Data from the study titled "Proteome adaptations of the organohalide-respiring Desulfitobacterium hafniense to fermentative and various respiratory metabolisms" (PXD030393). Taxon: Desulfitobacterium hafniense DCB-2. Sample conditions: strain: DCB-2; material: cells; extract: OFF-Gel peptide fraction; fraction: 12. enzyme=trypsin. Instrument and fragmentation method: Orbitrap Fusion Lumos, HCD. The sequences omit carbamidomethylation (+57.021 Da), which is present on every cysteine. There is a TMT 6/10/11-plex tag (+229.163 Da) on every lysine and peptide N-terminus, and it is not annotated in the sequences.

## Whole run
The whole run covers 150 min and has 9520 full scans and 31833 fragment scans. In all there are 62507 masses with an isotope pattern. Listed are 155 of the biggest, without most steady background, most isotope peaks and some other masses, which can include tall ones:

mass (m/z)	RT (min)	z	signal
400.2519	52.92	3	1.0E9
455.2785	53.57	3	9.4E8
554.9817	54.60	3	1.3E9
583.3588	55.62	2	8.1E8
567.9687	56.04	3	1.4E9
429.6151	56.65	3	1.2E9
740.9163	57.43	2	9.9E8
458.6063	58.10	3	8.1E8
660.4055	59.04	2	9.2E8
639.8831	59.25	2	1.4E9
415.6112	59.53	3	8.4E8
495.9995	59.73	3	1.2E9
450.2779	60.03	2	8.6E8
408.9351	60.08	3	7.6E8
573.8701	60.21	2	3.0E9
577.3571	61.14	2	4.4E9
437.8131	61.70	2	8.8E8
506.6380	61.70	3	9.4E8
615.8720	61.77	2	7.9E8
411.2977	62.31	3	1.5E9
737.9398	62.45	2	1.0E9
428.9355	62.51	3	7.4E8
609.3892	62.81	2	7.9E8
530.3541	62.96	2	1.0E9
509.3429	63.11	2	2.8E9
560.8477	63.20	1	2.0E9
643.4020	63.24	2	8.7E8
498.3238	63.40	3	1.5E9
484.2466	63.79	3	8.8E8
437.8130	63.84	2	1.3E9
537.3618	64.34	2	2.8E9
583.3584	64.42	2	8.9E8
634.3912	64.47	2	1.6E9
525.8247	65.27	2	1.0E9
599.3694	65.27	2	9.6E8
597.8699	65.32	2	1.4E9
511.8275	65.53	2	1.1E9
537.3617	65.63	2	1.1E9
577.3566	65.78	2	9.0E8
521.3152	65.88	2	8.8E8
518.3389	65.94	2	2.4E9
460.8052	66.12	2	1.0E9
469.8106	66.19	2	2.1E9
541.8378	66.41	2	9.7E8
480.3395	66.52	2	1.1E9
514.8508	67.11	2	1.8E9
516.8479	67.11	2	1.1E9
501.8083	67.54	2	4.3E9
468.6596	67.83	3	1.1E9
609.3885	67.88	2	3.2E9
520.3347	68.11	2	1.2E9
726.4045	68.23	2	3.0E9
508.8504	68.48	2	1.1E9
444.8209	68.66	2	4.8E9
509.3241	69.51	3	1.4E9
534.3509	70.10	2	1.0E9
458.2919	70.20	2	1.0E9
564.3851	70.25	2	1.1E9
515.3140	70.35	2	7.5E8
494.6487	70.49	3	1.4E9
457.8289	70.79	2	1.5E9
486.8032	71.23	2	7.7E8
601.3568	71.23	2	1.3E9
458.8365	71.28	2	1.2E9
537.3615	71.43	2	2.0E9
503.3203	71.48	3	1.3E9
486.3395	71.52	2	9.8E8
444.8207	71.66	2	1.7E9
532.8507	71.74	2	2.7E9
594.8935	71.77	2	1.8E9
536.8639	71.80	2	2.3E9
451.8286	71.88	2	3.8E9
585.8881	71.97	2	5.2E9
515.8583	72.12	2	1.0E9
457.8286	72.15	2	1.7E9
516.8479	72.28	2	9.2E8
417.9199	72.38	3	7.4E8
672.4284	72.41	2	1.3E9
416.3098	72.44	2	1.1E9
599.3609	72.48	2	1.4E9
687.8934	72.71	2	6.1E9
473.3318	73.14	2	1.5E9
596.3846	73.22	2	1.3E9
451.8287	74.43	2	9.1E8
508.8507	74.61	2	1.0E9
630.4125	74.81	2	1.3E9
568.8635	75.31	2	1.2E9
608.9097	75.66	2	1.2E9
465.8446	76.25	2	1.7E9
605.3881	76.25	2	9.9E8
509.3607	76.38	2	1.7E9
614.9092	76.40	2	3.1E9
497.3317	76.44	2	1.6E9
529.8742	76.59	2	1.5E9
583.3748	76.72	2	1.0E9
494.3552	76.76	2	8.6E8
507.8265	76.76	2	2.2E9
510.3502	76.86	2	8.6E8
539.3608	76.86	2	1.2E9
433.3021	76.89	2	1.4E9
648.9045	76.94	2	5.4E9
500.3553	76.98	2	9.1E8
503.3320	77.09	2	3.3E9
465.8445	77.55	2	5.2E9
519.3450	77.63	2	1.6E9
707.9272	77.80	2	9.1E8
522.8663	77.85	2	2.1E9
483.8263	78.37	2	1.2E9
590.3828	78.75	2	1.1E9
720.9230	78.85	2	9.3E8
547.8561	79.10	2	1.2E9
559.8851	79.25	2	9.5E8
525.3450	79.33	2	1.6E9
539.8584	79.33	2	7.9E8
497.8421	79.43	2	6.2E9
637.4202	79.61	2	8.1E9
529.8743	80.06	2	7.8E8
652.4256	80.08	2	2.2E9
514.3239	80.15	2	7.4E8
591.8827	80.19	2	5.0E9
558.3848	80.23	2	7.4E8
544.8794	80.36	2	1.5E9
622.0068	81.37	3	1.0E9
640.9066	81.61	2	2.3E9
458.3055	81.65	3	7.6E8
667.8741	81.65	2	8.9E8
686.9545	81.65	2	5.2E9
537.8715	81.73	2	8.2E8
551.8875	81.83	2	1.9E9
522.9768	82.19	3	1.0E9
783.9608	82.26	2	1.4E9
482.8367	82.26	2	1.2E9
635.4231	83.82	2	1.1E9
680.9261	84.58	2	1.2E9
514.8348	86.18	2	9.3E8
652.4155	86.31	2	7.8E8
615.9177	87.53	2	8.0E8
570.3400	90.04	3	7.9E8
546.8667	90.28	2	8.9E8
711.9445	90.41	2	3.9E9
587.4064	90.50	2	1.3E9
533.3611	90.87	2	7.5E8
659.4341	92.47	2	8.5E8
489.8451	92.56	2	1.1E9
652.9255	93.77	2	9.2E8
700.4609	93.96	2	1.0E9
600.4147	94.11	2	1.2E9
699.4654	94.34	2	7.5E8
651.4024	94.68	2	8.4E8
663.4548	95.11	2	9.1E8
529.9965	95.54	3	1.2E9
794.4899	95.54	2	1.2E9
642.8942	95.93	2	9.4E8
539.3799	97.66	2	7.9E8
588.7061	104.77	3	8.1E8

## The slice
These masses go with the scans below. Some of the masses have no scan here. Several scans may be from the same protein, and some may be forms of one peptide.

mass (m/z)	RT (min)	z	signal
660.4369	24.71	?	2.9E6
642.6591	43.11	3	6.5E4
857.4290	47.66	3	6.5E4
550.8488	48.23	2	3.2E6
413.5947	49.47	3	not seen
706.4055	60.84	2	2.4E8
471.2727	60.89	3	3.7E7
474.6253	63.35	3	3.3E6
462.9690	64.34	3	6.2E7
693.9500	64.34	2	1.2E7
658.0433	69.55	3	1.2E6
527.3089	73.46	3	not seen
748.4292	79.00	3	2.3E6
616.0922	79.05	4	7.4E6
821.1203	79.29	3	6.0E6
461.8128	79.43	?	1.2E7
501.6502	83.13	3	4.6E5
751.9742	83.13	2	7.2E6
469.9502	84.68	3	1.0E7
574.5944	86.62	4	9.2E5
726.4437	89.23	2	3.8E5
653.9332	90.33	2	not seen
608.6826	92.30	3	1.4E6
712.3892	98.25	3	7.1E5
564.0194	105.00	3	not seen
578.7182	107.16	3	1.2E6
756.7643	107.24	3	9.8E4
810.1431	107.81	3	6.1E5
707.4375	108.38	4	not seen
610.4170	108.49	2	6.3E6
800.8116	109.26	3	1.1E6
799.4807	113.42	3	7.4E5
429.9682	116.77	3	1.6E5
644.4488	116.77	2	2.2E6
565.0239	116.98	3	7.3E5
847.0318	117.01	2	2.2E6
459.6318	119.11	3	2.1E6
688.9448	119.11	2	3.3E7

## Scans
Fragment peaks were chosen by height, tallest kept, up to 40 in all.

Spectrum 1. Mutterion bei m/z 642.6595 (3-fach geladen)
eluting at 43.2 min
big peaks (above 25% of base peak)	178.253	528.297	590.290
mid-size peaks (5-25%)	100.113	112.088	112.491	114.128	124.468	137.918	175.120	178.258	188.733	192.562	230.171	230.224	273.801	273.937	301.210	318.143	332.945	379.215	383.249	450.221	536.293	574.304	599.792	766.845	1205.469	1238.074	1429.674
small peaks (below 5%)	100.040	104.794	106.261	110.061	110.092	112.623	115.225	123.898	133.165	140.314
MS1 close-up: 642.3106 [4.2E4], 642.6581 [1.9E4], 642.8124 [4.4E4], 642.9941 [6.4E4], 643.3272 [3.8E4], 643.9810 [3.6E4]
Shortlist: no confident match

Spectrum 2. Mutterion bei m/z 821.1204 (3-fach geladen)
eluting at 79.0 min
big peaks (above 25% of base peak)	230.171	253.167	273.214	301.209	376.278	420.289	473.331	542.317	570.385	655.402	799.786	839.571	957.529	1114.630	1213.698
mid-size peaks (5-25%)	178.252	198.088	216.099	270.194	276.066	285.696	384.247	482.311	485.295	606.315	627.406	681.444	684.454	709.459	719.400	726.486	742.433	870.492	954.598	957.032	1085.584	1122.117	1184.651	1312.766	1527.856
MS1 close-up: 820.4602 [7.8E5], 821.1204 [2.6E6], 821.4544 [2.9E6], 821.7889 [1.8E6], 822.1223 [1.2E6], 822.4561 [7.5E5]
Shortlist:
  AM(+15.99)TGLSQSQVVCDIRPPK	99%
Source protein: CheC domain protein (Dhaf_2263, B8FST3)
Matched peaks: 376.278 (y(1)) | 473.331 (y(2)) | 570.385 (y(3)) | 285.696 (y(3)^2+) | 726.486 (y(4)) | 839.571 (y(5)) | 420.289 (y(5)^2+) | 954.598 (y(6)) | 1114.630 (y(7)) | 1213.698 (y(8)) | 1312.766 (y(9)) | 1527.856 (y(11)) | 957.032 (y(15)^2+) | 301.209 (b(1)) | 606.315 (b(4)) | 719.400 (b(5)) | 709.459 (y(4)-NH3) | 384.247 (b(2)-CH4SO) | 485.295 (b(3)-CH4SO) | 542.317 (b(4)-CH4SO) | 655.402 (b(5)-CH4SO) | 742.433 (b(6)-CH4SO) | 870.492 (b(7)-CH4SO) | 957.529 (b(8)-CH4SO) | 1085.584 (b(9)-CH4SO) | 1184.651 (b(10)-CH4SO) | 273.214 (a(1)) | 799.786 (prec-CH4SO^3+) | 198.088 (int(SQ-H2O)) | 216.099 (int(SQ)) | 270.194 (int(IR)) | 276.066 (int(CD)) | 230.171 (cleaved tag)

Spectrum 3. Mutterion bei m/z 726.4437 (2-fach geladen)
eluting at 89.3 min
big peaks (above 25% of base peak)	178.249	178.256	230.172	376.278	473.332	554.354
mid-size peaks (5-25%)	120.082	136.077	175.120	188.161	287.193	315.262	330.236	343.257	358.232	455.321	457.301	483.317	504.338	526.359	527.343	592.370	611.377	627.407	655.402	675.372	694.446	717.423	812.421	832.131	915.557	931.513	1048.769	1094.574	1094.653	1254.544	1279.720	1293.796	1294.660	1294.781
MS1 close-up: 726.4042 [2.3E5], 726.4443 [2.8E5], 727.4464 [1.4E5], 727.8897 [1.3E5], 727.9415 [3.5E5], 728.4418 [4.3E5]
Shortlist: no reliable match

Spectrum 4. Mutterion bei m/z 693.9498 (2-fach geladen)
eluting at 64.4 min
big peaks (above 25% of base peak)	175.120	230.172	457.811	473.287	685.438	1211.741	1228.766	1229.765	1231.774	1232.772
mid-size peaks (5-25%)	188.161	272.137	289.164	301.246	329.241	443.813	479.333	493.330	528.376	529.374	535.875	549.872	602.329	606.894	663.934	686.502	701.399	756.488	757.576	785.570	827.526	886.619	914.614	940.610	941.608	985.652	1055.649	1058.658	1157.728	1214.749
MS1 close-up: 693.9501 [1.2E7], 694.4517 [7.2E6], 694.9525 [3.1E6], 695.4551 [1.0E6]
Shortlist:
  VKVEALNR	99%
Source protein: Peptide deformylase (def, B8FS81)
Matched peaks: 175.120 (y(1)) | 289.164 (y(2)) | 473.287 (y(4)) | 602.329 (y(5)) | 701.399 (y(6)) | 1058.658 (y(7)) | 329.241 (b(1)) | 686.502 (b(2)) | 785.570 (b(3)) | 914.614 (b(4)) | 457.811 (b(4)^2+) | 985.652 (b(5)) | 493.330 (b(5)^2+) | 549.872 (b(6)^2+) | 606.894 (b(7)^2+) | 272.137 (y(2)-NH3) | 301.246 (a(1)) | 757.576 (a(3)) | 886.619 (a(4)) | 685.438 (prec-NH3^2+) | 230.172 (cleaved tag)

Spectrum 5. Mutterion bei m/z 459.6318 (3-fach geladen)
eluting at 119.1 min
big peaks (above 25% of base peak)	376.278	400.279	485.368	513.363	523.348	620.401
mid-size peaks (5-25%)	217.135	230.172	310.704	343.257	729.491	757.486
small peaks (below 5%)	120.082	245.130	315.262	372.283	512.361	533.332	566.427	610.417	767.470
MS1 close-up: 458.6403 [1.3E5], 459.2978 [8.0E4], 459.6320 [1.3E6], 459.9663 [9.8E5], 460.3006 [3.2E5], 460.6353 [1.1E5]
Shortlist:
  LGLPFPFK	99%
Source protein: Signal recognition particle protein (ffh, B8FRL7)
Matched peaks: 376.278 (y(1)) | 523.348 (y(2)) | 620.401 (y(3)) | 310.704 (y(3)^2+) | 767.470 (y(4)) | 343.257 (b(1)) | 400.279 (b(2)) | 513.363 (b(3)) | 610.417 (b(4)) | 757.486 (b(5)) | 315.262 (a(1)) | 372.283 (a(2)) | 485.368 (a(3)) | 729.491 (a(5)) | 217.135 (int(PF-CO)) | 245.130 (int(PF)) | 120.082 (imm F) | 230.172 (cleaved tag)

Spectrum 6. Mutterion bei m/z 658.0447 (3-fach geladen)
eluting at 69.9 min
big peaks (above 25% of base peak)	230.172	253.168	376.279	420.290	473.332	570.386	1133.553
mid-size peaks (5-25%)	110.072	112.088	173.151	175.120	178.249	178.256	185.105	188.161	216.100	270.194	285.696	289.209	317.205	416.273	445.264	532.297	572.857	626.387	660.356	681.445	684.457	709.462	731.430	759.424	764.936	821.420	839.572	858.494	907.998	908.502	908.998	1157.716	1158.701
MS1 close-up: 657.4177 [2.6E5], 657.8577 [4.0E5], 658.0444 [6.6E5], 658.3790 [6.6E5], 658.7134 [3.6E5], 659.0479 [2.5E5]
Against scan 2, the neutral mass is about 489.23 Da lighter. The peaks in common include scan 2's y(1), y(2), y(3), y(3)^2+, y(5) and y(5)^2+.
Shortlist:
  SQSQVVCDIRPPK	99%
Source protein: CheC domain protein (Dhaf_2263, B8FST3)
Matched peaks: 376.279 (y(1)) | 473.332 (y(2)) | 570.386 (y(3)) | 285.696 (y(3)^2+) | 839.572 (y(5)) | 420.290 (y(5)^2+) | 317.205 (b(1)) | 445.264 (b(2)) | 532.297 (b(3)) | 660.356 (b(4)) | 759.424 (b(5)) | 858.494 (b(6)) | 1133.553 (b(8)) | 709.462 (y(4)-NH3) | 289.209 (a(1)) | 731.430 (a(5)) | 216.100 (int(QS)) | 270.194 (int(IR)) | 112.088 (imm R-NH3) | 230.172 (cleaved tag)

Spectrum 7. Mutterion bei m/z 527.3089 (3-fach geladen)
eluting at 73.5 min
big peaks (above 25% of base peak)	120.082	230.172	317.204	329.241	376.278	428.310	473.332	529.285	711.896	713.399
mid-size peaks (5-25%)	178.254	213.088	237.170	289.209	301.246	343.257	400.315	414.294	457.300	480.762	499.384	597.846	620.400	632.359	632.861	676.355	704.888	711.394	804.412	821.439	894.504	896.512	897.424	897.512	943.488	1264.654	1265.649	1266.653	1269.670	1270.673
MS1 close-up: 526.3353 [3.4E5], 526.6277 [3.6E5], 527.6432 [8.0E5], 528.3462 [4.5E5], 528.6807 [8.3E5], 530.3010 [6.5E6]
Shortlist:
  SPDFQRFPK	99%
Source protein: 1,4-dihydroxy-2-naphthoyl-CoA synthase (menB, B8FTZ0)
Matched peaks: 376.278 (y(1)) | 473.332 (y(2)) | 237.170 (y(2)^2+) | 620.400 (y(3)) | 632.359 (y(8)^2+) | 317.204 (b(1)) | 529.285 (b(3)) | 676.355 (b(4)) | 804.412 (b(5)) | 480.762 (b(6)^2+) | 943.488 (b(6)-NH3) | 289.209 (a(1)) | 120.082 (imm F) | 230.172 (cleaved tag) | 632.861 (y(8)^2+ M+1)

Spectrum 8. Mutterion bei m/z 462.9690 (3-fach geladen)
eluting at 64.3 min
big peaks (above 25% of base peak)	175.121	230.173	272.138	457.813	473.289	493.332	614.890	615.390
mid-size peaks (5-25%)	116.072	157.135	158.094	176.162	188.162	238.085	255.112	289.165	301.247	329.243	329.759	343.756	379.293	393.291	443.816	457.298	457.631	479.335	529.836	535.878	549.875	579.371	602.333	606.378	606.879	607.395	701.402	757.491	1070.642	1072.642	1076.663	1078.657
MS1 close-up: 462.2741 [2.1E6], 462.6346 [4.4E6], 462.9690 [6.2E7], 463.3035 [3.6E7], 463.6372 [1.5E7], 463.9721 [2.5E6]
The same neutral mass as scan 4, at another charge and at about the same time. Recurring here: scan 4's b(4)^2+, b(5)^2+, b(6)^2+, y(1), y(2), y(4), y(5) and y(6).
Shortlist:
  VKVEALNR	99%
Source protein: Peptide deformylase (def, B8FS81)
Matched peaks: 175.121 (y(1)) | 289.165 (y(2)) | 473.289 (y(4)) | 602.333 (y(5)) | 701.402 (y(6)) | 529.836 (y(7)^2+) | 329.243 (b(1)) | 343.756 (b(2)^2+) | 393.291 (b(3)^2+) | 457.813 (b(4)^2+) | 493.332 (b(5)^2+) | 549.875 (b(6)^2+) | 158.094 (y(1)-NH3) | 272.138 (y(2)-NH3) | 301.247 (a(1)) | 457.298 (prec-NH3^3+) | 230.173 (cleaved tag) | 457.631 (prec-NH3^3+ M+1)

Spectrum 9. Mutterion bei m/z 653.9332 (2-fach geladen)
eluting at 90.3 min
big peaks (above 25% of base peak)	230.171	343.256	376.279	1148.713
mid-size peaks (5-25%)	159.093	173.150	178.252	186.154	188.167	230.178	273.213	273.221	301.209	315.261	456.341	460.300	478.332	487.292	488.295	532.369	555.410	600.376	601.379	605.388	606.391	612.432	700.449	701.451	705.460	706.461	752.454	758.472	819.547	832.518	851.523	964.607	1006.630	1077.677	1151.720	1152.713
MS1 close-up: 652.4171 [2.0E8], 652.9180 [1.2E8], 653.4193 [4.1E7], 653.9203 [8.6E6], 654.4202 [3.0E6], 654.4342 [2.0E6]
Shortlist:
  LFLATGVK	35%
  LLFATGVK	10%
Two adjacent residues could be the other way round.
Source protein: Glycosyltransferase 2-like domain-containing protein (DSY3021, Q24T32), if the peptide is right
Matched peaks under the best match: 376.279 (y(1)) | 532.369 (y(3)) | 964.607 (y(7)) | 343.256 (b(1)) | 832.518 (b(6)) | 315.261 (a(1)) | 230.171 (cleaved tag)

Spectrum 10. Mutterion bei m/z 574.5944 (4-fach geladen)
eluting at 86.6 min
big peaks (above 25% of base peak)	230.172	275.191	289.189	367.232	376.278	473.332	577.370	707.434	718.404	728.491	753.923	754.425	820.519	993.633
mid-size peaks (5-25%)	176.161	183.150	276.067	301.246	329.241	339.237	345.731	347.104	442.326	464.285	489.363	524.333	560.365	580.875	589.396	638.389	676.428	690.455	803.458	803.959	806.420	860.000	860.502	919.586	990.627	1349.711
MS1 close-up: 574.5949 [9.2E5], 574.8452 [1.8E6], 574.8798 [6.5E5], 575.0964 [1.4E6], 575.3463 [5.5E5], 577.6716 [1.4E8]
Shortlist:
  HPLLVACDIYRPAAIK	99%
Source protein: Signal recognition particle protein (ffh, B8FRL7)
Matched peaks: 376.278 (y(1)) | 489.363 (y(2)) | 728.491 (y(5)) | 524.333 (y(7)^2+) | 580.875 (y(8)^2+) | 638.389 (y(9)^2+) | 718.404 (y(10)^2+) | 753.923 (y(11)^2+) | 803.458 (y(12)^2+) | 860.000 (y(13)^2+) | 367.232 (b(1)) | 464.285 (b(2)) | 577.370 (b(3)) | 289.189 (b(3)^2+) | 690.455 (b(4)) | 345.731 (b(4)^2+) | 339.237 (a(1)) | 276.067 (int(CD)) | 347.104 (int(ACD)) | 230.172 (cleaved tag) | 754.425 (y(11)^2+ M+1) | 803.959 (y(12)^2+ M+1) | 860.502 (y(13)^2+ M+1)

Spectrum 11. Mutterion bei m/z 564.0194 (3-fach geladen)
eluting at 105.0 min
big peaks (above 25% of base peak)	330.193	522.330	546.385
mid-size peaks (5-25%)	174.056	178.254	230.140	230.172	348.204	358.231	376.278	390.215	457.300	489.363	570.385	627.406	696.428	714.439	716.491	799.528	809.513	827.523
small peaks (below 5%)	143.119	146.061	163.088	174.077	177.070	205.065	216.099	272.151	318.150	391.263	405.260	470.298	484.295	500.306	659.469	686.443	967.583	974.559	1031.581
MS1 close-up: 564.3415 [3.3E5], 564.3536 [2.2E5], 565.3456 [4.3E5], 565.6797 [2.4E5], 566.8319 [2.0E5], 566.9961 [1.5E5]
Shortlist:
  QVLGSLM(+15.99)GLGLK	99%
Source protein: RNA-binding S4 domain protein (Dhaf_4044, B8FT38)
Matched peaks: 376.278 (y(1)) | 489.363 (y(2)) | 546.385 (y(3)) | 659.469 (y(4)) | 716.491 (y(5)) | 358.231 (b(1)) | 457.300 (b(2)) | 570.385 (b(3)) | 627.406 (b(4)) | 714.439 (b(5)) | 827.523 (b(6)) | 974.559 (b(7)) | 1031.581 (b(8)) | 696.428 (b(5)-H2O) | 809.513 (b(6)-H2O) | 967.583 (b(8)-CH4SO) | 686.443 (a(5)) | 799.528 (a(6)) | 177.070 (int(M(+15.99)G-CO)) | 205.065 (int(M(+15.99)G)) | 318.150 (int(LM(+15.99)G)) | 230.172 (cleaved tag)

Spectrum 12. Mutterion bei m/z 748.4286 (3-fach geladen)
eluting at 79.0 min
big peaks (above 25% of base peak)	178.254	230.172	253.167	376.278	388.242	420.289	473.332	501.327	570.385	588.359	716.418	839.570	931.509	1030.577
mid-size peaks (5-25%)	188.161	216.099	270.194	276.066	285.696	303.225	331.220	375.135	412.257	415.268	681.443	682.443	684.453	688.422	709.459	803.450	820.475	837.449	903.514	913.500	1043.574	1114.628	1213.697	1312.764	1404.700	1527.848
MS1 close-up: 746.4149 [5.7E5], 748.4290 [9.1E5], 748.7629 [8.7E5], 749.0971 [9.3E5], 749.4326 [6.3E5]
Relative to scan 6, the neutral mass is about 271.15 Da heavier. Shared peaks include scan 6's y(1), y(2), y(3), y(3)^2+, y(5) and y(5)^2+. Moved by the same mass: that scan's b(1) to 588.359 (b(4) here), b(2) to 716.418 (b(5) here), b(3) to 803.450 (b(6) here), b(4) to 931.509 (b(7) here), b(5) to 1030.577 (b(8) here).
Shortlist:
  TGLSQSQVVCDIRPPK	99%
Source protein: CheC domain protein (Dhaf_2263, B8FST3)
Matched peaks: 376.278 (y(1)) | 473.332 (y(2)) | 570.385 (y(3)) | 285.696 (y(3)^2+) | 839.570 (y(5)) | 420.289 (y(5)^2+) | 1114.628 (y(7)) | 1213.697 (y(8)) | 1312.764 (y(9)) | 1527.848 (y(11)) | 331.220 (b(1)) | 388.242 (b(2)) | 501.327 (b(3)) | 588.359 (b(4)) | 716.418 (b(5)) | 803.450 (b(6)) | 931.509 (b(7)) | 1030.577 (b(8)) | 1404.700 (b(11)) | 837.449 (b(13)^2+) | 709.459 (y(4)-NH3) | 913.500 (b(7)-H2O) | 303.225 (a(1)) | 688.422 (a(5)) | 903.514 (a(7)) | 216.099 (int(SQ)) | 270.194 (int(IR)) | 276.066 (int(CD)) | 375.135 (int(VCD)) | 230.172 (cleaved tag)

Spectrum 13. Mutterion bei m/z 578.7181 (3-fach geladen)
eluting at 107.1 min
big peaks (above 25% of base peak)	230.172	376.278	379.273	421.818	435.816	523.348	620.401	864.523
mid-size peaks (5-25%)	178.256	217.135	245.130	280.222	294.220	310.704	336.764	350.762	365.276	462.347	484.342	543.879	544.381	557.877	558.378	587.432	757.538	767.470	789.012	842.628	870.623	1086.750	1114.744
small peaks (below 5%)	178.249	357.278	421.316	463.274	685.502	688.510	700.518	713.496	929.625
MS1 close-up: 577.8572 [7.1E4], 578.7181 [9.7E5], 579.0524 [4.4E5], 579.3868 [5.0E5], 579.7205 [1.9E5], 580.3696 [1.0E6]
Compared with scan 5, this peptide measures about 357.26 Da heavier. The peaks in common include scan 5's y(1), y(2), y(3), y(3)^2+ and y(4). Moved by the same mass: that scan's b(1) to 700.518 (b(2) here), b(2) to 757.538 (b(3) here), b(3) to 870.623 (b(4) here), b(5) to 1114.744 (b(6) here).
Shortlist:
  KLGLPFPFK	99%
Source protein: Signal recognition particle protein (ffh, B8FRL7)
Matched peaks: 376.278 (y(1)) | 523.348 (y(2)) | 620.401 (y(3)) | 310.704 (y(3)^2+) | 767.470 (y(4)) | 864.523 (y(5)) | 587.432 (b(1)) | 294.220 (b(1)^2+) | 700.518 (b(2)) | 350.762 (b(2)^2+) | 757.538 (b(3)) | 379.273 (b(3)^2+) | 870.623 (b(4)) | 435.816 (b(4)^2+) | 484.342 (b(5)^2+) | 1114.744 (b(6)) | 557.877 (b(6)^2+) | 842.628 (a(4)) | 1086.750 (a(6)) | 217.135 (int(PF-CO)) | 245.130 (int(PF)) | 230.172 (cleaved tag) | 558.378 (b(6)^2+ M+1)

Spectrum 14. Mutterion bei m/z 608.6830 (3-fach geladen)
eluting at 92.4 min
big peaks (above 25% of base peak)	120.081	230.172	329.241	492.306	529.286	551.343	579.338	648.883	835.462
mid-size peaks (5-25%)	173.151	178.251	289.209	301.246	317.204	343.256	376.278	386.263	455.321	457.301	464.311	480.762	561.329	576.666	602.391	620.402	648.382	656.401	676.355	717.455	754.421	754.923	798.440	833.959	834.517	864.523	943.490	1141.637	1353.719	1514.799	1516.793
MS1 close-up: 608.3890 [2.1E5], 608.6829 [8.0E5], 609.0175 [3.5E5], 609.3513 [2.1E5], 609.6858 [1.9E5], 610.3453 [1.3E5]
Against scan 7, this peptide measures about 244.12 Da heavier. Shared peaks include that scan's b(1), b(3), b(4) and b(6)^2+. Shifted by that mass, divided by the ion's charge: scan 7's y(1) to 620.402 (y(3) here), y(2) to 717.455 (y(4) here), y(3) to 864.523 (y(5) here), y(8)^2+ to 754.421 (y(10)^2+ here).
Shortlist:
  SPDFQRFPKFP	99%
Source protein: 1,4-dihydroxy-2-naphthoyl-CoA synthase (menB, B8FTZ0)
Matched peaks: 620.402 (y(3)) | 717.455 (y(4)) | 864.523 (y(5)) | 648.382 (y(8)^2+) | 754.421 (y(10)^2+) | 317.204 (b(1)) | 529.286 (b(3)) | 676.355 (b(4)) | 480.762 (b(6)^2+) | 602.391 (y(3)-H2O) | 943.490 (b(6)-NH3) | 289.209 (a(1)) | 386.263 (a(2)) | 120.081 (imm F) | 230.172 (cleaved tag) | 648.883 (y(8)^2+ M+1)

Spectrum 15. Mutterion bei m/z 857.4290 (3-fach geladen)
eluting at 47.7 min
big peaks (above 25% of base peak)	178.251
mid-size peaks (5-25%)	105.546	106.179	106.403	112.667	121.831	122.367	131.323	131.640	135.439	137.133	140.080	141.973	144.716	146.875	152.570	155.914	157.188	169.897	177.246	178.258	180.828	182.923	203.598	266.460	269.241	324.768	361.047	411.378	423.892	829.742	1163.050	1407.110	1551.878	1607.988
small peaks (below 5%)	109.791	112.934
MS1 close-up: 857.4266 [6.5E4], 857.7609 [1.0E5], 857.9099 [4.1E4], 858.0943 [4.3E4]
Shortlist: no confident match

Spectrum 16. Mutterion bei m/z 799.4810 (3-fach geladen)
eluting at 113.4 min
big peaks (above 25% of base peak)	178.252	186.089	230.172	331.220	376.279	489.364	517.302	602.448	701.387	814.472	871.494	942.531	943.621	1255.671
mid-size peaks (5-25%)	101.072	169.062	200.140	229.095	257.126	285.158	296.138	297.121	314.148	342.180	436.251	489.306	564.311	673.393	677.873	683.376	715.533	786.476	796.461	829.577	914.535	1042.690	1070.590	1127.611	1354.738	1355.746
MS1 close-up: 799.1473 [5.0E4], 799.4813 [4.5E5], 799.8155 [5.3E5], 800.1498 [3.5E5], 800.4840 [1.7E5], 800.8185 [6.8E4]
Shortlist:
  TWPSLGAQGQVVNNIILK	99%
Source protein: Transcriptional regulator, XRE family (Dhaf_3128, B8G090)
Matched peaks: 376.279 (y(1)) | 489.364 (y(2)) | 602.448 (y(3)) | 715.533 (y(4)) | 829.577 (y(5)) | 943.621 (y(6)) | 1042.690 (y(7)) | 331.220 (b(1)) | 517.302 (b(2)) | 701.387 (b(4)) | 814.472 (b(5)) | 871.494 (b(6)) | 942.531 (b(7)) | 1070.590 (b(8)) | 1127.611 (b(9)) | 1255.671 (b(10)) | 1354.738 (b(11)) | 683.376 (b(4)-H2O) | 796.461 (b(5)-H2O) | 489.306 (a(2)) | 673.393 (a(4)) | 786.476 (a(5)) | 914.535 (a(7)) | 186.089 (int(QG)) | 229.095 (int(NN)) | 257.126 (int(GAQ)) | 285.158 (int(GQV)) | 314.148 (int(QGQ)) | 342.180 (int(NNI)) | 101.072 (imm Q) | 230.172 (cleaved tag) | 1355.746 (b(11) M+1)

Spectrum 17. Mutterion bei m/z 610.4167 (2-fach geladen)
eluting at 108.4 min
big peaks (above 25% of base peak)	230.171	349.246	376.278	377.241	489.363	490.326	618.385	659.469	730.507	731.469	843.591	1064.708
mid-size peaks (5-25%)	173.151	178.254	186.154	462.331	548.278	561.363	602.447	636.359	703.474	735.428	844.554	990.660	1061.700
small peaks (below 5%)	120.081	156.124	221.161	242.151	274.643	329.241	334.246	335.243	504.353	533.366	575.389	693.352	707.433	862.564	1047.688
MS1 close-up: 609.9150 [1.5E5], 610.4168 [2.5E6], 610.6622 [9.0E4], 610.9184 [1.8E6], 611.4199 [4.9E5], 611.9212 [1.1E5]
Shortlist:
  FIAGLLK	99%
Source protein: Hydrogenase, Fe-only (Dhaf_2037, B8FRF9)
Matched peaks: 376.278 (y(1)) | 489.363 (y(2)) | 602.447 (y(3)) | 659.469 (y(4)) | 730.507 (y(5)) | 843.591 (y(6)) | 377.241 (b(1)) | 490.326 (b(2)) | 561.363 (b(3)) | 618.385 (b(4)) | 731.469 (b(5)) | 844.554 (b(6)) | 349.246 (a(1)) | 462.331 (a(2)) | 533.366 (a(3)) | 703.474 (a(5)) | 242.151 (int(IAG)) | 120.081 (imm F) | 230.171 (cleaved tag)

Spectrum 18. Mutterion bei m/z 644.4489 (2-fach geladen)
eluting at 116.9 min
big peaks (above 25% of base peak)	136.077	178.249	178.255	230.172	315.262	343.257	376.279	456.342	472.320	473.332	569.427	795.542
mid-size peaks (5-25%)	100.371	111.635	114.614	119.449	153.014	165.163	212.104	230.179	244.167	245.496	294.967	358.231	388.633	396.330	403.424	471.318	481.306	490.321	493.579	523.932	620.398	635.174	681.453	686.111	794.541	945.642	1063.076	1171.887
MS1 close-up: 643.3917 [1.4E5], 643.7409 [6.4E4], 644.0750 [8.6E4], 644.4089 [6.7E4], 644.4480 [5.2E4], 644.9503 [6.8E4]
Shortlist:
  ILLVFPK	98%
Source protein: DUF4309 domain-containing protein (Dhaf_2143, B8FS39)
Matched peaks: 376.279 (y(1)) | 473.332 (y(2)) | 620.398 (y(3)) | 945.642 (y(6)) | 343.257 (b(1)) | 456.342 (b(2)) | 569.427 (b(3)) | 315.262 (a(1)) | 230.172 (cleaved tag)

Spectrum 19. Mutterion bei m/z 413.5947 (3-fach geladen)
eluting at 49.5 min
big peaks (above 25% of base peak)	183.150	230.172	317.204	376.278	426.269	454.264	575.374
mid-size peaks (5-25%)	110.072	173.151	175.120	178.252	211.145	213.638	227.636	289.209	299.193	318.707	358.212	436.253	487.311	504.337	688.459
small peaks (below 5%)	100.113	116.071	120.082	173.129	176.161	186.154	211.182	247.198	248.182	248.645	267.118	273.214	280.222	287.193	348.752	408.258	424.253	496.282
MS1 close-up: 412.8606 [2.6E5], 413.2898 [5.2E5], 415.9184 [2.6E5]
Shortlist:
  SHPLAQK	99%
Source protein: Transcriptional regulator, LysR family (Dhaf_0681, B8FVV9)
Matched peaks: 376.278 (y(1)) | 504.337 (y(2)) | 575.374 (y(3)) | 688.459 (y(4)) | 317.204 (b(1)) | 454.264 (b(2)) | 227.636 (b(2)^2+) | 487.311 (y(2)-NH3) | 436.253 (b(2)-H2O) | 289.209 (a(1)) | 426.269 (a(2)) | 183.150 (int(PL-CO)) | 211.145 (int(PL)) | 110.072 (imm H) | 230.172 (cleaved tag)

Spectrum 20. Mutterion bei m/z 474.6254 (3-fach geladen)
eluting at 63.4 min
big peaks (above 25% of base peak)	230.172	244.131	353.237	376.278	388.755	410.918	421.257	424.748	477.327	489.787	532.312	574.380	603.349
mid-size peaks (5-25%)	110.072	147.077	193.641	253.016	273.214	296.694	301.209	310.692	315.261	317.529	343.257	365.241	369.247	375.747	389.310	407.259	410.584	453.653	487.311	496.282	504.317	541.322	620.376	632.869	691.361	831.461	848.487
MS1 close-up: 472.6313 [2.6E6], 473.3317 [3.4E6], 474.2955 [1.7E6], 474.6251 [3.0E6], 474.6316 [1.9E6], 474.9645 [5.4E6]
Shortlist:
  RYAIDPTK	99%
Source protein: dTDP-glucose 4,6-dehydratase (Dhaf_4468, B8FVR9)
Matched peaks: 376.278 (y(1)) | 477.327 (y(2)) | 574.380 (y(3)) | 193.641 (b(1)^2+) | 620.376 (b(3)) | 310.692 (b(3)^2+) | 848.487 (b(5)) | 424.748 (b(5)^2+) | 532.312 (b(2)-NH3) | 603.349 (b(3)-NH3) | 831.461 (b(5)-NH3) | 230.172 (cleaved tag)

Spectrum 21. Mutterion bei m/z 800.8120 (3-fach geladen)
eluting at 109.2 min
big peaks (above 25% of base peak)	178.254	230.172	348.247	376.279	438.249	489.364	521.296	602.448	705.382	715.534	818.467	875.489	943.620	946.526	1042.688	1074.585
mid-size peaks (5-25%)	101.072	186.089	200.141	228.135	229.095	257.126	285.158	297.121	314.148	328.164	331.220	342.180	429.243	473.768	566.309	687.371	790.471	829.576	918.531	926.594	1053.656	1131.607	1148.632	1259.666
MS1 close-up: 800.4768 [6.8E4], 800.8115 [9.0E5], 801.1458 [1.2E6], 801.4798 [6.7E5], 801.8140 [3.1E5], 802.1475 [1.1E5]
Relative to scan 16, this peptide measures about 3.99 Da heavier. Shared peaks include that scan's b(1), y(1), y(2), y(3), y(4), y(5), y(6) and y(7). Moved by the same mass: scan 16's b(2) to 521.296, b(4) to 705.382, b(5) to 818.467, b(6) to 875.489, b(7) to 946.526.
Shortlist:
  TW(+3.99)PSLGAQGQVVNNIILK	90%
Source protein: Transcriptional regulator, XRE family (Dhaf_3128, B8G090)
Matched peaks: 376.279 (y(1)) | 489.364 (y(2)) | 602.448 (y(3)) | 715.534 (y(4)) | 829.576 (y(5)) | 943.620 (y(6)) | 1042.688 (y(7)) | 331.220 (b(1)) | 521.296 (b(2)) | 705.382 (b(4)) | 818.467 (b(5)) | 875.489 (b(6)) | 946.526 (b(7)) | 1074.585 (b(8)) | 1131.607 (b(9)) | 1259.666 (b(10)) | 926.594 (y(6)-NH3) | 687.371 (b(4)-H2O) | 790.471 (a(5)) | 918.531 (a(7)) | 186.089 (int(QG)) | 200.141 (int(QV-CO)) | 228.135 (int(QV)) | 229.095 (int(NN)) | 257.126 (int(GAQ)) | 285.158 (int(GQV)) | 314.148 (int(QGQ)) | 328.164 (int(VNN)) | 342.180 (int(NNI)) | 101.072 (imm Q) | 230.172 (cleaved tag)

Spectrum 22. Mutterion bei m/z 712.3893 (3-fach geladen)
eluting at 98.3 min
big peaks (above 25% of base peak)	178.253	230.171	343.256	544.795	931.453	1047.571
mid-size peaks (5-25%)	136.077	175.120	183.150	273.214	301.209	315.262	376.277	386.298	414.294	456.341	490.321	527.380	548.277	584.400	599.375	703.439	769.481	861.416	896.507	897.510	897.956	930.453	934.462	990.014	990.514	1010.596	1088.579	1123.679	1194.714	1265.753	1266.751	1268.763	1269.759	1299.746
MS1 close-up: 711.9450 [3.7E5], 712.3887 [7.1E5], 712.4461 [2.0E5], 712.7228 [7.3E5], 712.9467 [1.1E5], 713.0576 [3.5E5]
Shortlist: no reliable match

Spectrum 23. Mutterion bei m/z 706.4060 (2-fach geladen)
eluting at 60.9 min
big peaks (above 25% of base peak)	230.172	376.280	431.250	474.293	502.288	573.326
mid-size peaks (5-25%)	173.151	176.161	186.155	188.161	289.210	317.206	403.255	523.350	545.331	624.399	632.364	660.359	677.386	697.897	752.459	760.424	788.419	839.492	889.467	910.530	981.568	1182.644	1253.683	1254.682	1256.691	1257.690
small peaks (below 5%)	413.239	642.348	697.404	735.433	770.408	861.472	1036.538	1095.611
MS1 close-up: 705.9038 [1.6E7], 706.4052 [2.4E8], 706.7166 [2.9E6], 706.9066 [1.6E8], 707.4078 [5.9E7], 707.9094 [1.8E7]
Shortlist:
  SNAASQTFK	99%
Source protein: CheC domain protein (Dhaf_2263, B8FST3)
Matched peaks: 376.280 (y(1)) | 523.350 (y(2)) | 624.399 (y(3)) | 752.459 (y(4)) | 839.492 (y(5)) | 910.530 (y(6)) | 981.568 (y(7)) | 1095.611 (y(8)) | 317.206 (b(1)) | 431.250 (b(2)) | 502.288 (b(3)) | 573.326 (b(4)) | 660.359 (b(5)) | 788.419 (b(6)) | 889.467 (b(7)) | 1036.538 (b(8)) | 735.433 (y(4)-NH3) | 413.239 (b(2)-H2O) | 642.348 (b(5)-H2O) | 770.408 (b(6)-H2O) | 289.210 (a(1)) | 403.255 (a(2)) | 474.293 (a(3)) | 545.331 (a(4)) | 632.364 (a(5)) | 760.424 (a(6)) | 861.472 (a(7)) | 697.404 (prec-H2O^2+) | 697.897 (prec-NH3^2+) | 230.172 (cleaved tag)

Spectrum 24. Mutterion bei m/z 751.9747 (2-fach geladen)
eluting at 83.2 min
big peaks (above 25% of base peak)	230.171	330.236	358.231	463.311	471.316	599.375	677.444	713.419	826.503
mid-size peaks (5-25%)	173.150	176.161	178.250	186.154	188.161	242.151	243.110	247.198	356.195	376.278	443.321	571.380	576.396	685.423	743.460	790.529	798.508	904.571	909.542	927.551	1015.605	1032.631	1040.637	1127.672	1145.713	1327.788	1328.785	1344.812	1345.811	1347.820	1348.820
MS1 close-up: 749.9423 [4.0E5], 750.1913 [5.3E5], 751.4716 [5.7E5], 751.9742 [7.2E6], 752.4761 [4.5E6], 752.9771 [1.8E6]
Shortlist:
  QLQNITLSK	99%
Source protein: DUF4309 domain-containing protein (Dhaf_2143, B8FS39)
Matched peaks: 376.278 (y(1)) | 463.311 (y(2)) | 576.396 (y(3)) | 677.444 (y(4)) | 790.529 (y(5)) | 904.571 (y(6)) | 1032.631 (y(7)) | 1145.713 (y(8)) | 358.231 (b(1)) | 471.316 (b(2)) | 599.375 (b(3)) | 713.419 (b(4)) | 826.503 (b(5)) | 927.551 (b(6)) | 1040.637 (b(7)) | 1127.672 (b(8)) | 1015.605 (y(7)-NH3) | 909.542 (b(6)-H2O) | 330.236 (a(1)) | 443.321 (a(2)) | 571.380 (a(3)) | 685.423 (a(4)) | 798.508 (a(5)) | 743.460 (prec-NH3^2+) | 242.151 (int(LQ)) | 243.110 (int(QN)) | 356.195 (int(LQN)) | 230.171 (cleaved tag)

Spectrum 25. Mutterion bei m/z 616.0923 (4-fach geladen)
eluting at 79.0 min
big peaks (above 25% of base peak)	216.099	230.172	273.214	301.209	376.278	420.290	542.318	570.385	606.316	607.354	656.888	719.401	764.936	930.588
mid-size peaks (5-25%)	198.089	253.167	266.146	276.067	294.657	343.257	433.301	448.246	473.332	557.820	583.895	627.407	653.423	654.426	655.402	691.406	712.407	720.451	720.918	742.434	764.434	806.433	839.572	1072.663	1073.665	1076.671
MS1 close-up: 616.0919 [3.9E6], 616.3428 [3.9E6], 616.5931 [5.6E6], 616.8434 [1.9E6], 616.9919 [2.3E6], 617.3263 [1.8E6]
Same neutral mass as scan 2, at another charge and at about the same time. Shared peaks include that scan's b(1), b(4), b(5), y(1), y(2), y(3), y(5) and y(5)^2+.
Shortlist:
  AM(+15.99)TGLSQSQVVCDIRPPK	99%
Source protein: CheC domain protein (Dhaf_2263, B8FST3)
Matched peaks: 376.278 (y(1)) | 473.332 (y(2)) | 570.385 (y(3)) | 839.572 (y(5)) | 420.290 (y(5)^2+) | 557.820 (y(7)^2+) | 607.354 (y(8)^2+) | 656.888 (y(9)^2+) | 720.918 (y(10)^2+) | 764.434 (y(11)^2+) | 301.209 (b(1)) | 448.246 (b(2)) | 606.316 (b(4)) | 719.401 (b(5)) | 806.433 (b(6)) | 712.407 (y(10)-NH3^2+) | 542.318 (b(4)-CH4SO) | 655.402 (b(5)-CH4SO) | 742.434 (b(6)-CH4SO) | 273.214 (a(1)) | 691.406 (a(5)) | 198.089 (int(SQ-H2O)) | 216.099 (int(SQ)) | 276.067 (int(CD)) | 230.172 (cleaved tag) | 764.936 (y(11)^2+ M+1)

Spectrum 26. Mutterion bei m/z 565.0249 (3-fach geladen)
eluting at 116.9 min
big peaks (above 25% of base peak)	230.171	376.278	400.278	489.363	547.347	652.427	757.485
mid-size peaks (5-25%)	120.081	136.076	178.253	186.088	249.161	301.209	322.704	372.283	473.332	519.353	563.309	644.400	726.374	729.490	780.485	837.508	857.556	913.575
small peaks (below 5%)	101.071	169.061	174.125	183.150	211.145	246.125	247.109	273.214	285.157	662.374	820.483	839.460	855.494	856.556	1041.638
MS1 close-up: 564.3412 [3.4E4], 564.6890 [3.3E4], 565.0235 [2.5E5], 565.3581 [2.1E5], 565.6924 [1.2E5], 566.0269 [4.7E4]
Shortlist:
  AVFPLVGQYLK	99%
Source protein: Carboxynorspermidine decarboxylase (Dhaf_1556, B8FP81)
Matched peaks: 376.278 (y(1)) | 489.363 (y(2)) | 652.427 (y(3)) | 780.485 (y(4)) | 837.508 (y(5)) | 301.209 (b(1)) | 400.278 (b(2)) | 547.347 (b(3)) | 644.400 (b(4)) | 757.485 (b(5)) | 856.556 (b(6)) | 913.575 (b(7)) | 1041.638 (b(8)) | 820.483 (y(5)-NH3) | 273.214 (a(1)) | 372.283 (a(2)) | 519.353 (a(3)) | 729.490 (a(5)) | 183.150 (int(PL-CO)) | 186.088 (int(GQ)) | 211.145 (int(PL)) | 285.157 (int(VGQ)) | 101.071 (imm Q) | 120.081 (imm F) | 136.076 (imm Y) | 230.171 (cleaved tag)

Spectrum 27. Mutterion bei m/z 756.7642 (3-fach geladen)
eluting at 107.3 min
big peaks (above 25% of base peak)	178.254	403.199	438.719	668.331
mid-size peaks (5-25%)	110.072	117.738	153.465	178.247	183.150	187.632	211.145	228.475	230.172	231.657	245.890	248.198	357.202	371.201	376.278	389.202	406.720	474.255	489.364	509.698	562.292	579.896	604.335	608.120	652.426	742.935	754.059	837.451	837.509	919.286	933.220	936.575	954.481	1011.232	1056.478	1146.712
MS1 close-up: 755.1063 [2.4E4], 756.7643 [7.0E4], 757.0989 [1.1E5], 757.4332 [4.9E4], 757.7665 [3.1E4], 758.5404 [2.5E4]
Compared with scan 26, this peptide measures about 575.22 Da heavier. Shared peaks include that scan's y(1), y(2), y(3) and y(5).
Shortlist:
  GFSM(+15.99)HAVFPLVGQYLK	99%
Source protein: Carboxynorspermidine decarboxylase (Dhaf_1556, B8FP81)
Matched peaks: 376.278 (y(1)) | 489.364 (y(2)) | 652.426 (y(3)) | 837.509 (y(5)) | 936.575 (y(6)) | 1146.712 (y(8)) | 668.331 (b(4)) | 403.199 (b(5)^2+) | 438.719 (b(6)^2+) | 604.335 (b(4)-CH4SO) | 110.072 (imm H) | 230.172 (cleaved tag)

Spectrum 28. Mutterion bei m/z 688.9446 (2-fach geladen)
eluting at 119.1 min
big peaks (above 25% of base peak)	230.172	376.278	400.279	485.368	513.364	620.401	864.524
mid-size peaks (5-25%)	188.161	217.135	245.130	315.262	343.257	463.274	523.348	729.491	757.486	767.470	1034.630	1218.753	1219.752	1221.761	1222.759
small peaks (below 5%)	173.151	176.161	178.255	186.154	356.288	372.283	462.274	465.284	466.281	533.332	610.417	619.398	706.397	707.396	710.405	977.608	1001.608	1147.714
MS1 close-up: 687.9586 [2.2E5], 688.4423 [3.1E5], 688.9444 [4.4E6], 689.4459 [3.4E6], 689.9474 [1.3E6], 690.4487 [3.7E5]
The same neutral mass as scan 5, at another charge and at about the same time. The peaks in common include that scan's b(2), b(3), b(4), b(5), y(1), y(2), y(3) and y(4).
Shortlist:
  LGLPFPFK	99%
Source protein: Signal recognition particle protein (ffh, B8FRL7)
Matched peaks: 376.278 (y(1)) | 523.348 (y(2)) | 620.401 (y(3)) | 767.470 (y(4)) | 864.524 (y(5)) | 977.608 (y(6)) | 1034.630 (y(7)) | 343.257 (b(1)) | 400.279 (b(2)) | 513.364 (b(3)) | 610.417 (b(4)) | 757.486 (b(5)) | 1001.608 (b(7)) | 315.262 (a(1)) | 372.283 (a(2)) | 485.368 (a(3)) | 729.491 (a(5)) | 217.135 (int(PF-CO)) | 245.130 (int(PF)) | 230.172 (cleaved tag)

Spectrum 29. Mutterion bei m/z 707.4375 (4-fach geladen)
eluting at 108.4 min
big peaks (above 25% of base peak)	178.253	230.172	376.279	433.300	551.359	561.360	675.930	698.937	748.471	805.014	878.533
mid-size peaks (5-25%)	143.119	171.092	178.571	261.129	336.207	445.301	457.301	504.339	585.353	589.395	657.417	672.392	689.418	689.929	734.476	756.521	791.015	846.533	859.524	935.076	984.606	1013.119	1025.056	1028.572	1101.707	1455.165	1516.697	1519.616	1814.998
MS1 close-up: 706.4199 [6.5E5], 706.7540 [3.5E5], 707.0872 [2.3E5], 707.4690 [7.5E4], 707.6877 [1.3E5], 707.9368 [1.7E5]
Shortlist:
  INISSKPPTVIM(+15.99)LVGLQGAGK	99%
Source protein: Signal recognition particle protein (ffh, B8FRL7)
Matched peaks: 376.279 (y(1)) | 433.300 (y(2)) | 504.339 (y(3)) | 561.360 (y(4)) | 689.418 (y(5)) | 859.524 (y(7)) | 457.301 (b(2)) | 657.417 (b(4)) | 1101.707 (b(6)) | 551.359 (b(6)^2+) | 698.937 (b(9)^2+) | 748.471 (b(10)^2+) | 805.014 (b(11)^2+) | 878.533 (b(12)^2+) | 935.076 (b(13)^2+) | 984.606 (b(14)^2+) | 1013.119 (b(15)^2+) | 672.392 (y(5)-NH3) | 689.929 (b(9)-H2O^2+) | 261.129 (int(IM(+15.99))) | 445.301 (int(SK)) | 230.172 (cleaved tag)

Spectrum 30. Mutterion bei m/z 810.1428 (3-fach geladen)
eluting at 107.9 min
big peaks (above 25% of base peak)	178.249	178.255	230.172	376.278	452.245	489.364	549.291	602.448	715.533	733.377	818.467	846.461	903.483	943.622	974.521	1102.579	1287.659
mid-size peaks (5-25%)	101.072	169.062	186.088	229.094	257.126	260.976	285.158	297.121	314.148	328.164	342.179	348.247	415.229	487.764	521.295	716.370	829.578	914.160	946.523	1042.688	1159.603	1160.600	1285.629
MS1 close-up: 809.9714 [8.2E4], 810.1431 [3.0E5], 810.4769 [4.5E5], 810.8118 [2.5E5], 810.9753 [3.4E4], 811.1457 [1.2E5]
Against scan 16, the neutral mass is about 31.99 Da heavier. Recurring here: scan 16's y(1), y(2), y(3), y(4), y(5), y(6) and y(7). Moved by the same mass: scan 16's b(2) to 549.291, b(4) to 733.377, b(5) to 846.461, b(6) to 903.483, b(7) to 974.521.
Shortlist:
  TW(+31.99)PSLGAQGQVVNNIILK	90%
Source protein: Transcriptional regulator, XRE family (Dhaf_3128, B8G090)
Matched peaks: 376.278 (y(1)) | 489.364 (y(2)) | 602.448 (y(3)) | 715.533 (y(4)) | 829.578 (y(5)) | 943.622 (y(6)) | 1042.688 (y(7)) | 549.291 (b(2)) | 733.377 (b(4)) | 846.461 (b(5)) | 903.483 (b(6)) | 974.521 (b(7)) | 1102.579 (b(8)) | 1159.603 (b(9)) | 1287.659 (b(10)) | 521.295 (a(2)) | 818.467 (a(5)) | 946.523 (a(7)) | 186.088 (int(QG)) | 229.094 (int(NN)) | 257.126 (int(GAQ)) | 285.158 (int(GQV)) | 314.148 (int(QGQ)) | 328.164 (int(VNN)) | 342.179 (int(NNI)) | 101.072 (imm Q) | 230.172 (cleaved tag) | 1160.600 (b(9) M+1)

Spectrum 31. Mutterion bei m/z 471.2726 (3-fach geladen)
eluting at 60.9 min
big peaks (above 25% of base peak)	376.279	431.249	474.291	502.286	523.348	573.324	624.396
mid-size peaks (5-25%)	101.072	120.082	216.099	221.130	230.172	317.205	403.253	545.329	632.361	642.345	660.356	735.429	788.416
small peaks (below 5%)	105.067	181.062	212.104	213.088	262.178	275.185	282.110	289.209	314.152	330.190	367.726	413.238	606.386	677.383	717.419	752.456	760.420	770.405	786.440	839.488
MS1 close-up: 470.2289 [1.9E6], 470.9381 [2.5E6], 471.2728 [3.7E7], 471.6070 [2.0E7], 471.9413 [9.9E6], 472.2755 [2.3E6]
The same neutral mass as scan 23, in a different charge state and at about the same time. Shared peaks include that scan's b(4), b(5), b(6), y(1), y(2), y(3), y(4) and y(5).
Shortlist:
  SNAASQTFK	99%
Source protein: CheC domain protein (Dhaf_2263, B8FST3)
Matched peaks: 376.279 (y(1)) | 523.348 (y(2)) | 262.178 (y(2)^2+) | 624.396 (y(3)) | 752.456 (y(4)) | 839.488 (y(5)) | 317.205 (b(1)) | 431.249 (b(2)) | 502.286 (b(3)) | 573.324 (b(4)) | 660.356 (b(5)) | 788.416 (b(6)) | 606.386 (y(3)-H2O) | 735.429 (y(4)-NH3) | 367.726 (y(4)-H2O^2+) | 413.238 (b(2)-H2O) | 642.345 (b(5)-H2O) | 770.405 (b(6)-H2O) | 289.209 (a(1)) | 403.253 (a(2)) | 474.291 (a(3)) | 545.329 (a(4)) | 632.361 (a(5)) | 760.420 (a(6)) | 216.099 (int(SQ)) | 101.072 (imm Q) | 120.082 (imm F) | 230.172 (cleaved tag)

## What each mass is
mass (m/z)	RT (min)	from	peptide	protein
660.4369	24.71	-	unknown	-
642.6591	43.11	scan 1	unknown	-
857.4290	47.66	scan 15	unknown	-
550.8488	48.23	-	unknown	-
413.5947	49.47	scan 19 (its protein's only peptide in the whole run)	SHPLAQK	Transcriptional regulator, LysR family (B8FVV9) (rests on one peptide)
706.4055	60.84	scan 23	SNAASQTFK	CheC domain protein (B8FST3)
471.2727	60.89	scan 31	SNAASQTFK	CheC domain protein (B8FST3)
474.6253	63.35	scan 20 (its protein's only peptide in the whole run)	RYAIDPTK	dTDP-glucose 4,6-dehydratase (B8FVR9) (rests on one peptide)
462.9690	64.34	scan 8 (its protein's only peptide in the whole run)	VKVEALNR	def (rests on one peptide)
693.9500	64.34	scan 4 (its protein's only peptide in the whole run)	VKVEALNR	def (rests on one peptide)
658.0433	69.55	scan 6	SQSQVVCDIRPPK	CheC domain protein (B8FST3)
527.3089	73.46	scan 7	SPDFQRFPK	menB
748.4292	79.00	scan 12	TGLSQSQVVCDIRPPK	CheC domain protein (B8FST3)
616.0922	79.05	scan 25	AM(+15.99)TGLSQSQVVCDIRPPK	CheC domain protein (B8FST3)
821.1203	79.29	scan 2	AM(+15.99)TGLSQSQVVCDIRPPK	CheC domain protein (B8FST3)
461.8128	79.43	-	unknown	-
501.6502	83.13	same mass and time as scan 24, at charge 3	QLQNITLSK	DUF4309 domain-containing protein (B8FS39)
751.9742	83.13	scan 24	QLQNITLSK	DUF4309 domain-containing protein (B8FS39)
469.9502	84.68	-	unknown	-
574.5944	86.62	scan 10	HPLLVACDIYRPAAIK	ffh
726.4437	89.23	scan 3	unknown	-
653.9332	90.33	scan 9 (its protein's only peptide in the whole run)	LFLATGVK (only a guess)	Glycosyltransferase 2-like domain-containing protein (Q24T32), if the peptide is right (rests on one peptide)
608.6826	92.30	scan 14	SPDFQRFPKFP	menB
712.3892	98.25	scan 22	unknown	-
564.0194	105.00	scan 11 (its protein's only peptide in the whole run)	QVLGSLM(+15.99)GLGLK	RNA-binding S4 domain protein (B8FT38) (rests on one peptide)
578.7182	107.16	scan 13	KLGLPFPFK	ffh
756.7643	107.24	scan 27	GFSM(+15.99)HAVFPLVGQYLK	Carboxynorspermidine decarboxylase (B8FP81)
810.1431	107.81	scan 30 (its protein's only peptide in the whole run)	TW(+31.99)PSLGAQGQVVNNIILK	Transcriptional regulator, XRE family (B8G090) (rests on one peptide)
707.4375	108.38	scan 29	INISSKPPTVIM(+15.99)LVGLQGAGK	ffh
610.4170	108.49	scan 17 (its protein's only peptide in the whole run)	FIAGLLK	Hydrogenase, Fe-only (B8FRF9) (rests on one peptide)
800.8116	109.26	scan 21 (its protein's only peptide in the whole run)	TW(+3.99)PSLGAQGQVVNNIILK	Transcriptional regulator, XRE family (B8G090) (rests on one peptide)
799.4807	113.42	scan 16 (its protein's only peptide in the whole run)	TWPSLGAQGQVVNNIILK	Transcriptional regulator, XRE family (B8G090) (rests on one peptide)
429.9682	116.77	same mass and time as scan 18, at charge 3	ILLVFPK	DUF4309 domain-containing protein (B8FS39)
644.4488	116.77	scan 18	ILLVFPK	DUF4309 domain-containing protein (B8FS39)
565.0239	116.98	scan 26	AVFPLVGQYLK	Carboxynorspermidine decarboxylase (B8FP81)
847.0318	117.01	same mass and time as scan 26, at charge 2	AVFPLVGQYLK	Carboxynorspermidine decarboxylase (B8FP81)
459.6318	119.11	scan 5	LGLPFPFK	ffh
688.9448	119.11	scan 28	LGLPFPFK	ffh

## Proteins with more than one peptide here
- Scans 2, 6, 12, 23, 25 and 31: 4 peptides of CheC domain protein (Dhaf_2263, B8FST3). These scans cover residues 11-19 and 101-118 of its 152 residues.
- Scans 5, 10, 13, 28 and 29: 4 peptides of Signal recognition particle protein (ffh, B8FRL7). These scans cover residues 93-113, 130-145 and 445-453 of its 453 residues.
- Scans 7 and 14: 2 peptides of 1,4-dihydroxy-2-naphthoyl-CoA synthase (menB, B8FTZ0). These scans cover residues 269-279 of its 279 residues.
- Scans 18 and 24: 2 peptides of DUF4309 domain-containing protein (Dhaf_2143, B8FS39). These scans cover residues 153-161 and 191-197 of its 230 residues.
- Scans 26 and 27: 2 peptides of Carboxynorspermidine decarboxylase (Dhaf_1556, B8FP81). These scans cover residues 42-57 of its 376 residues.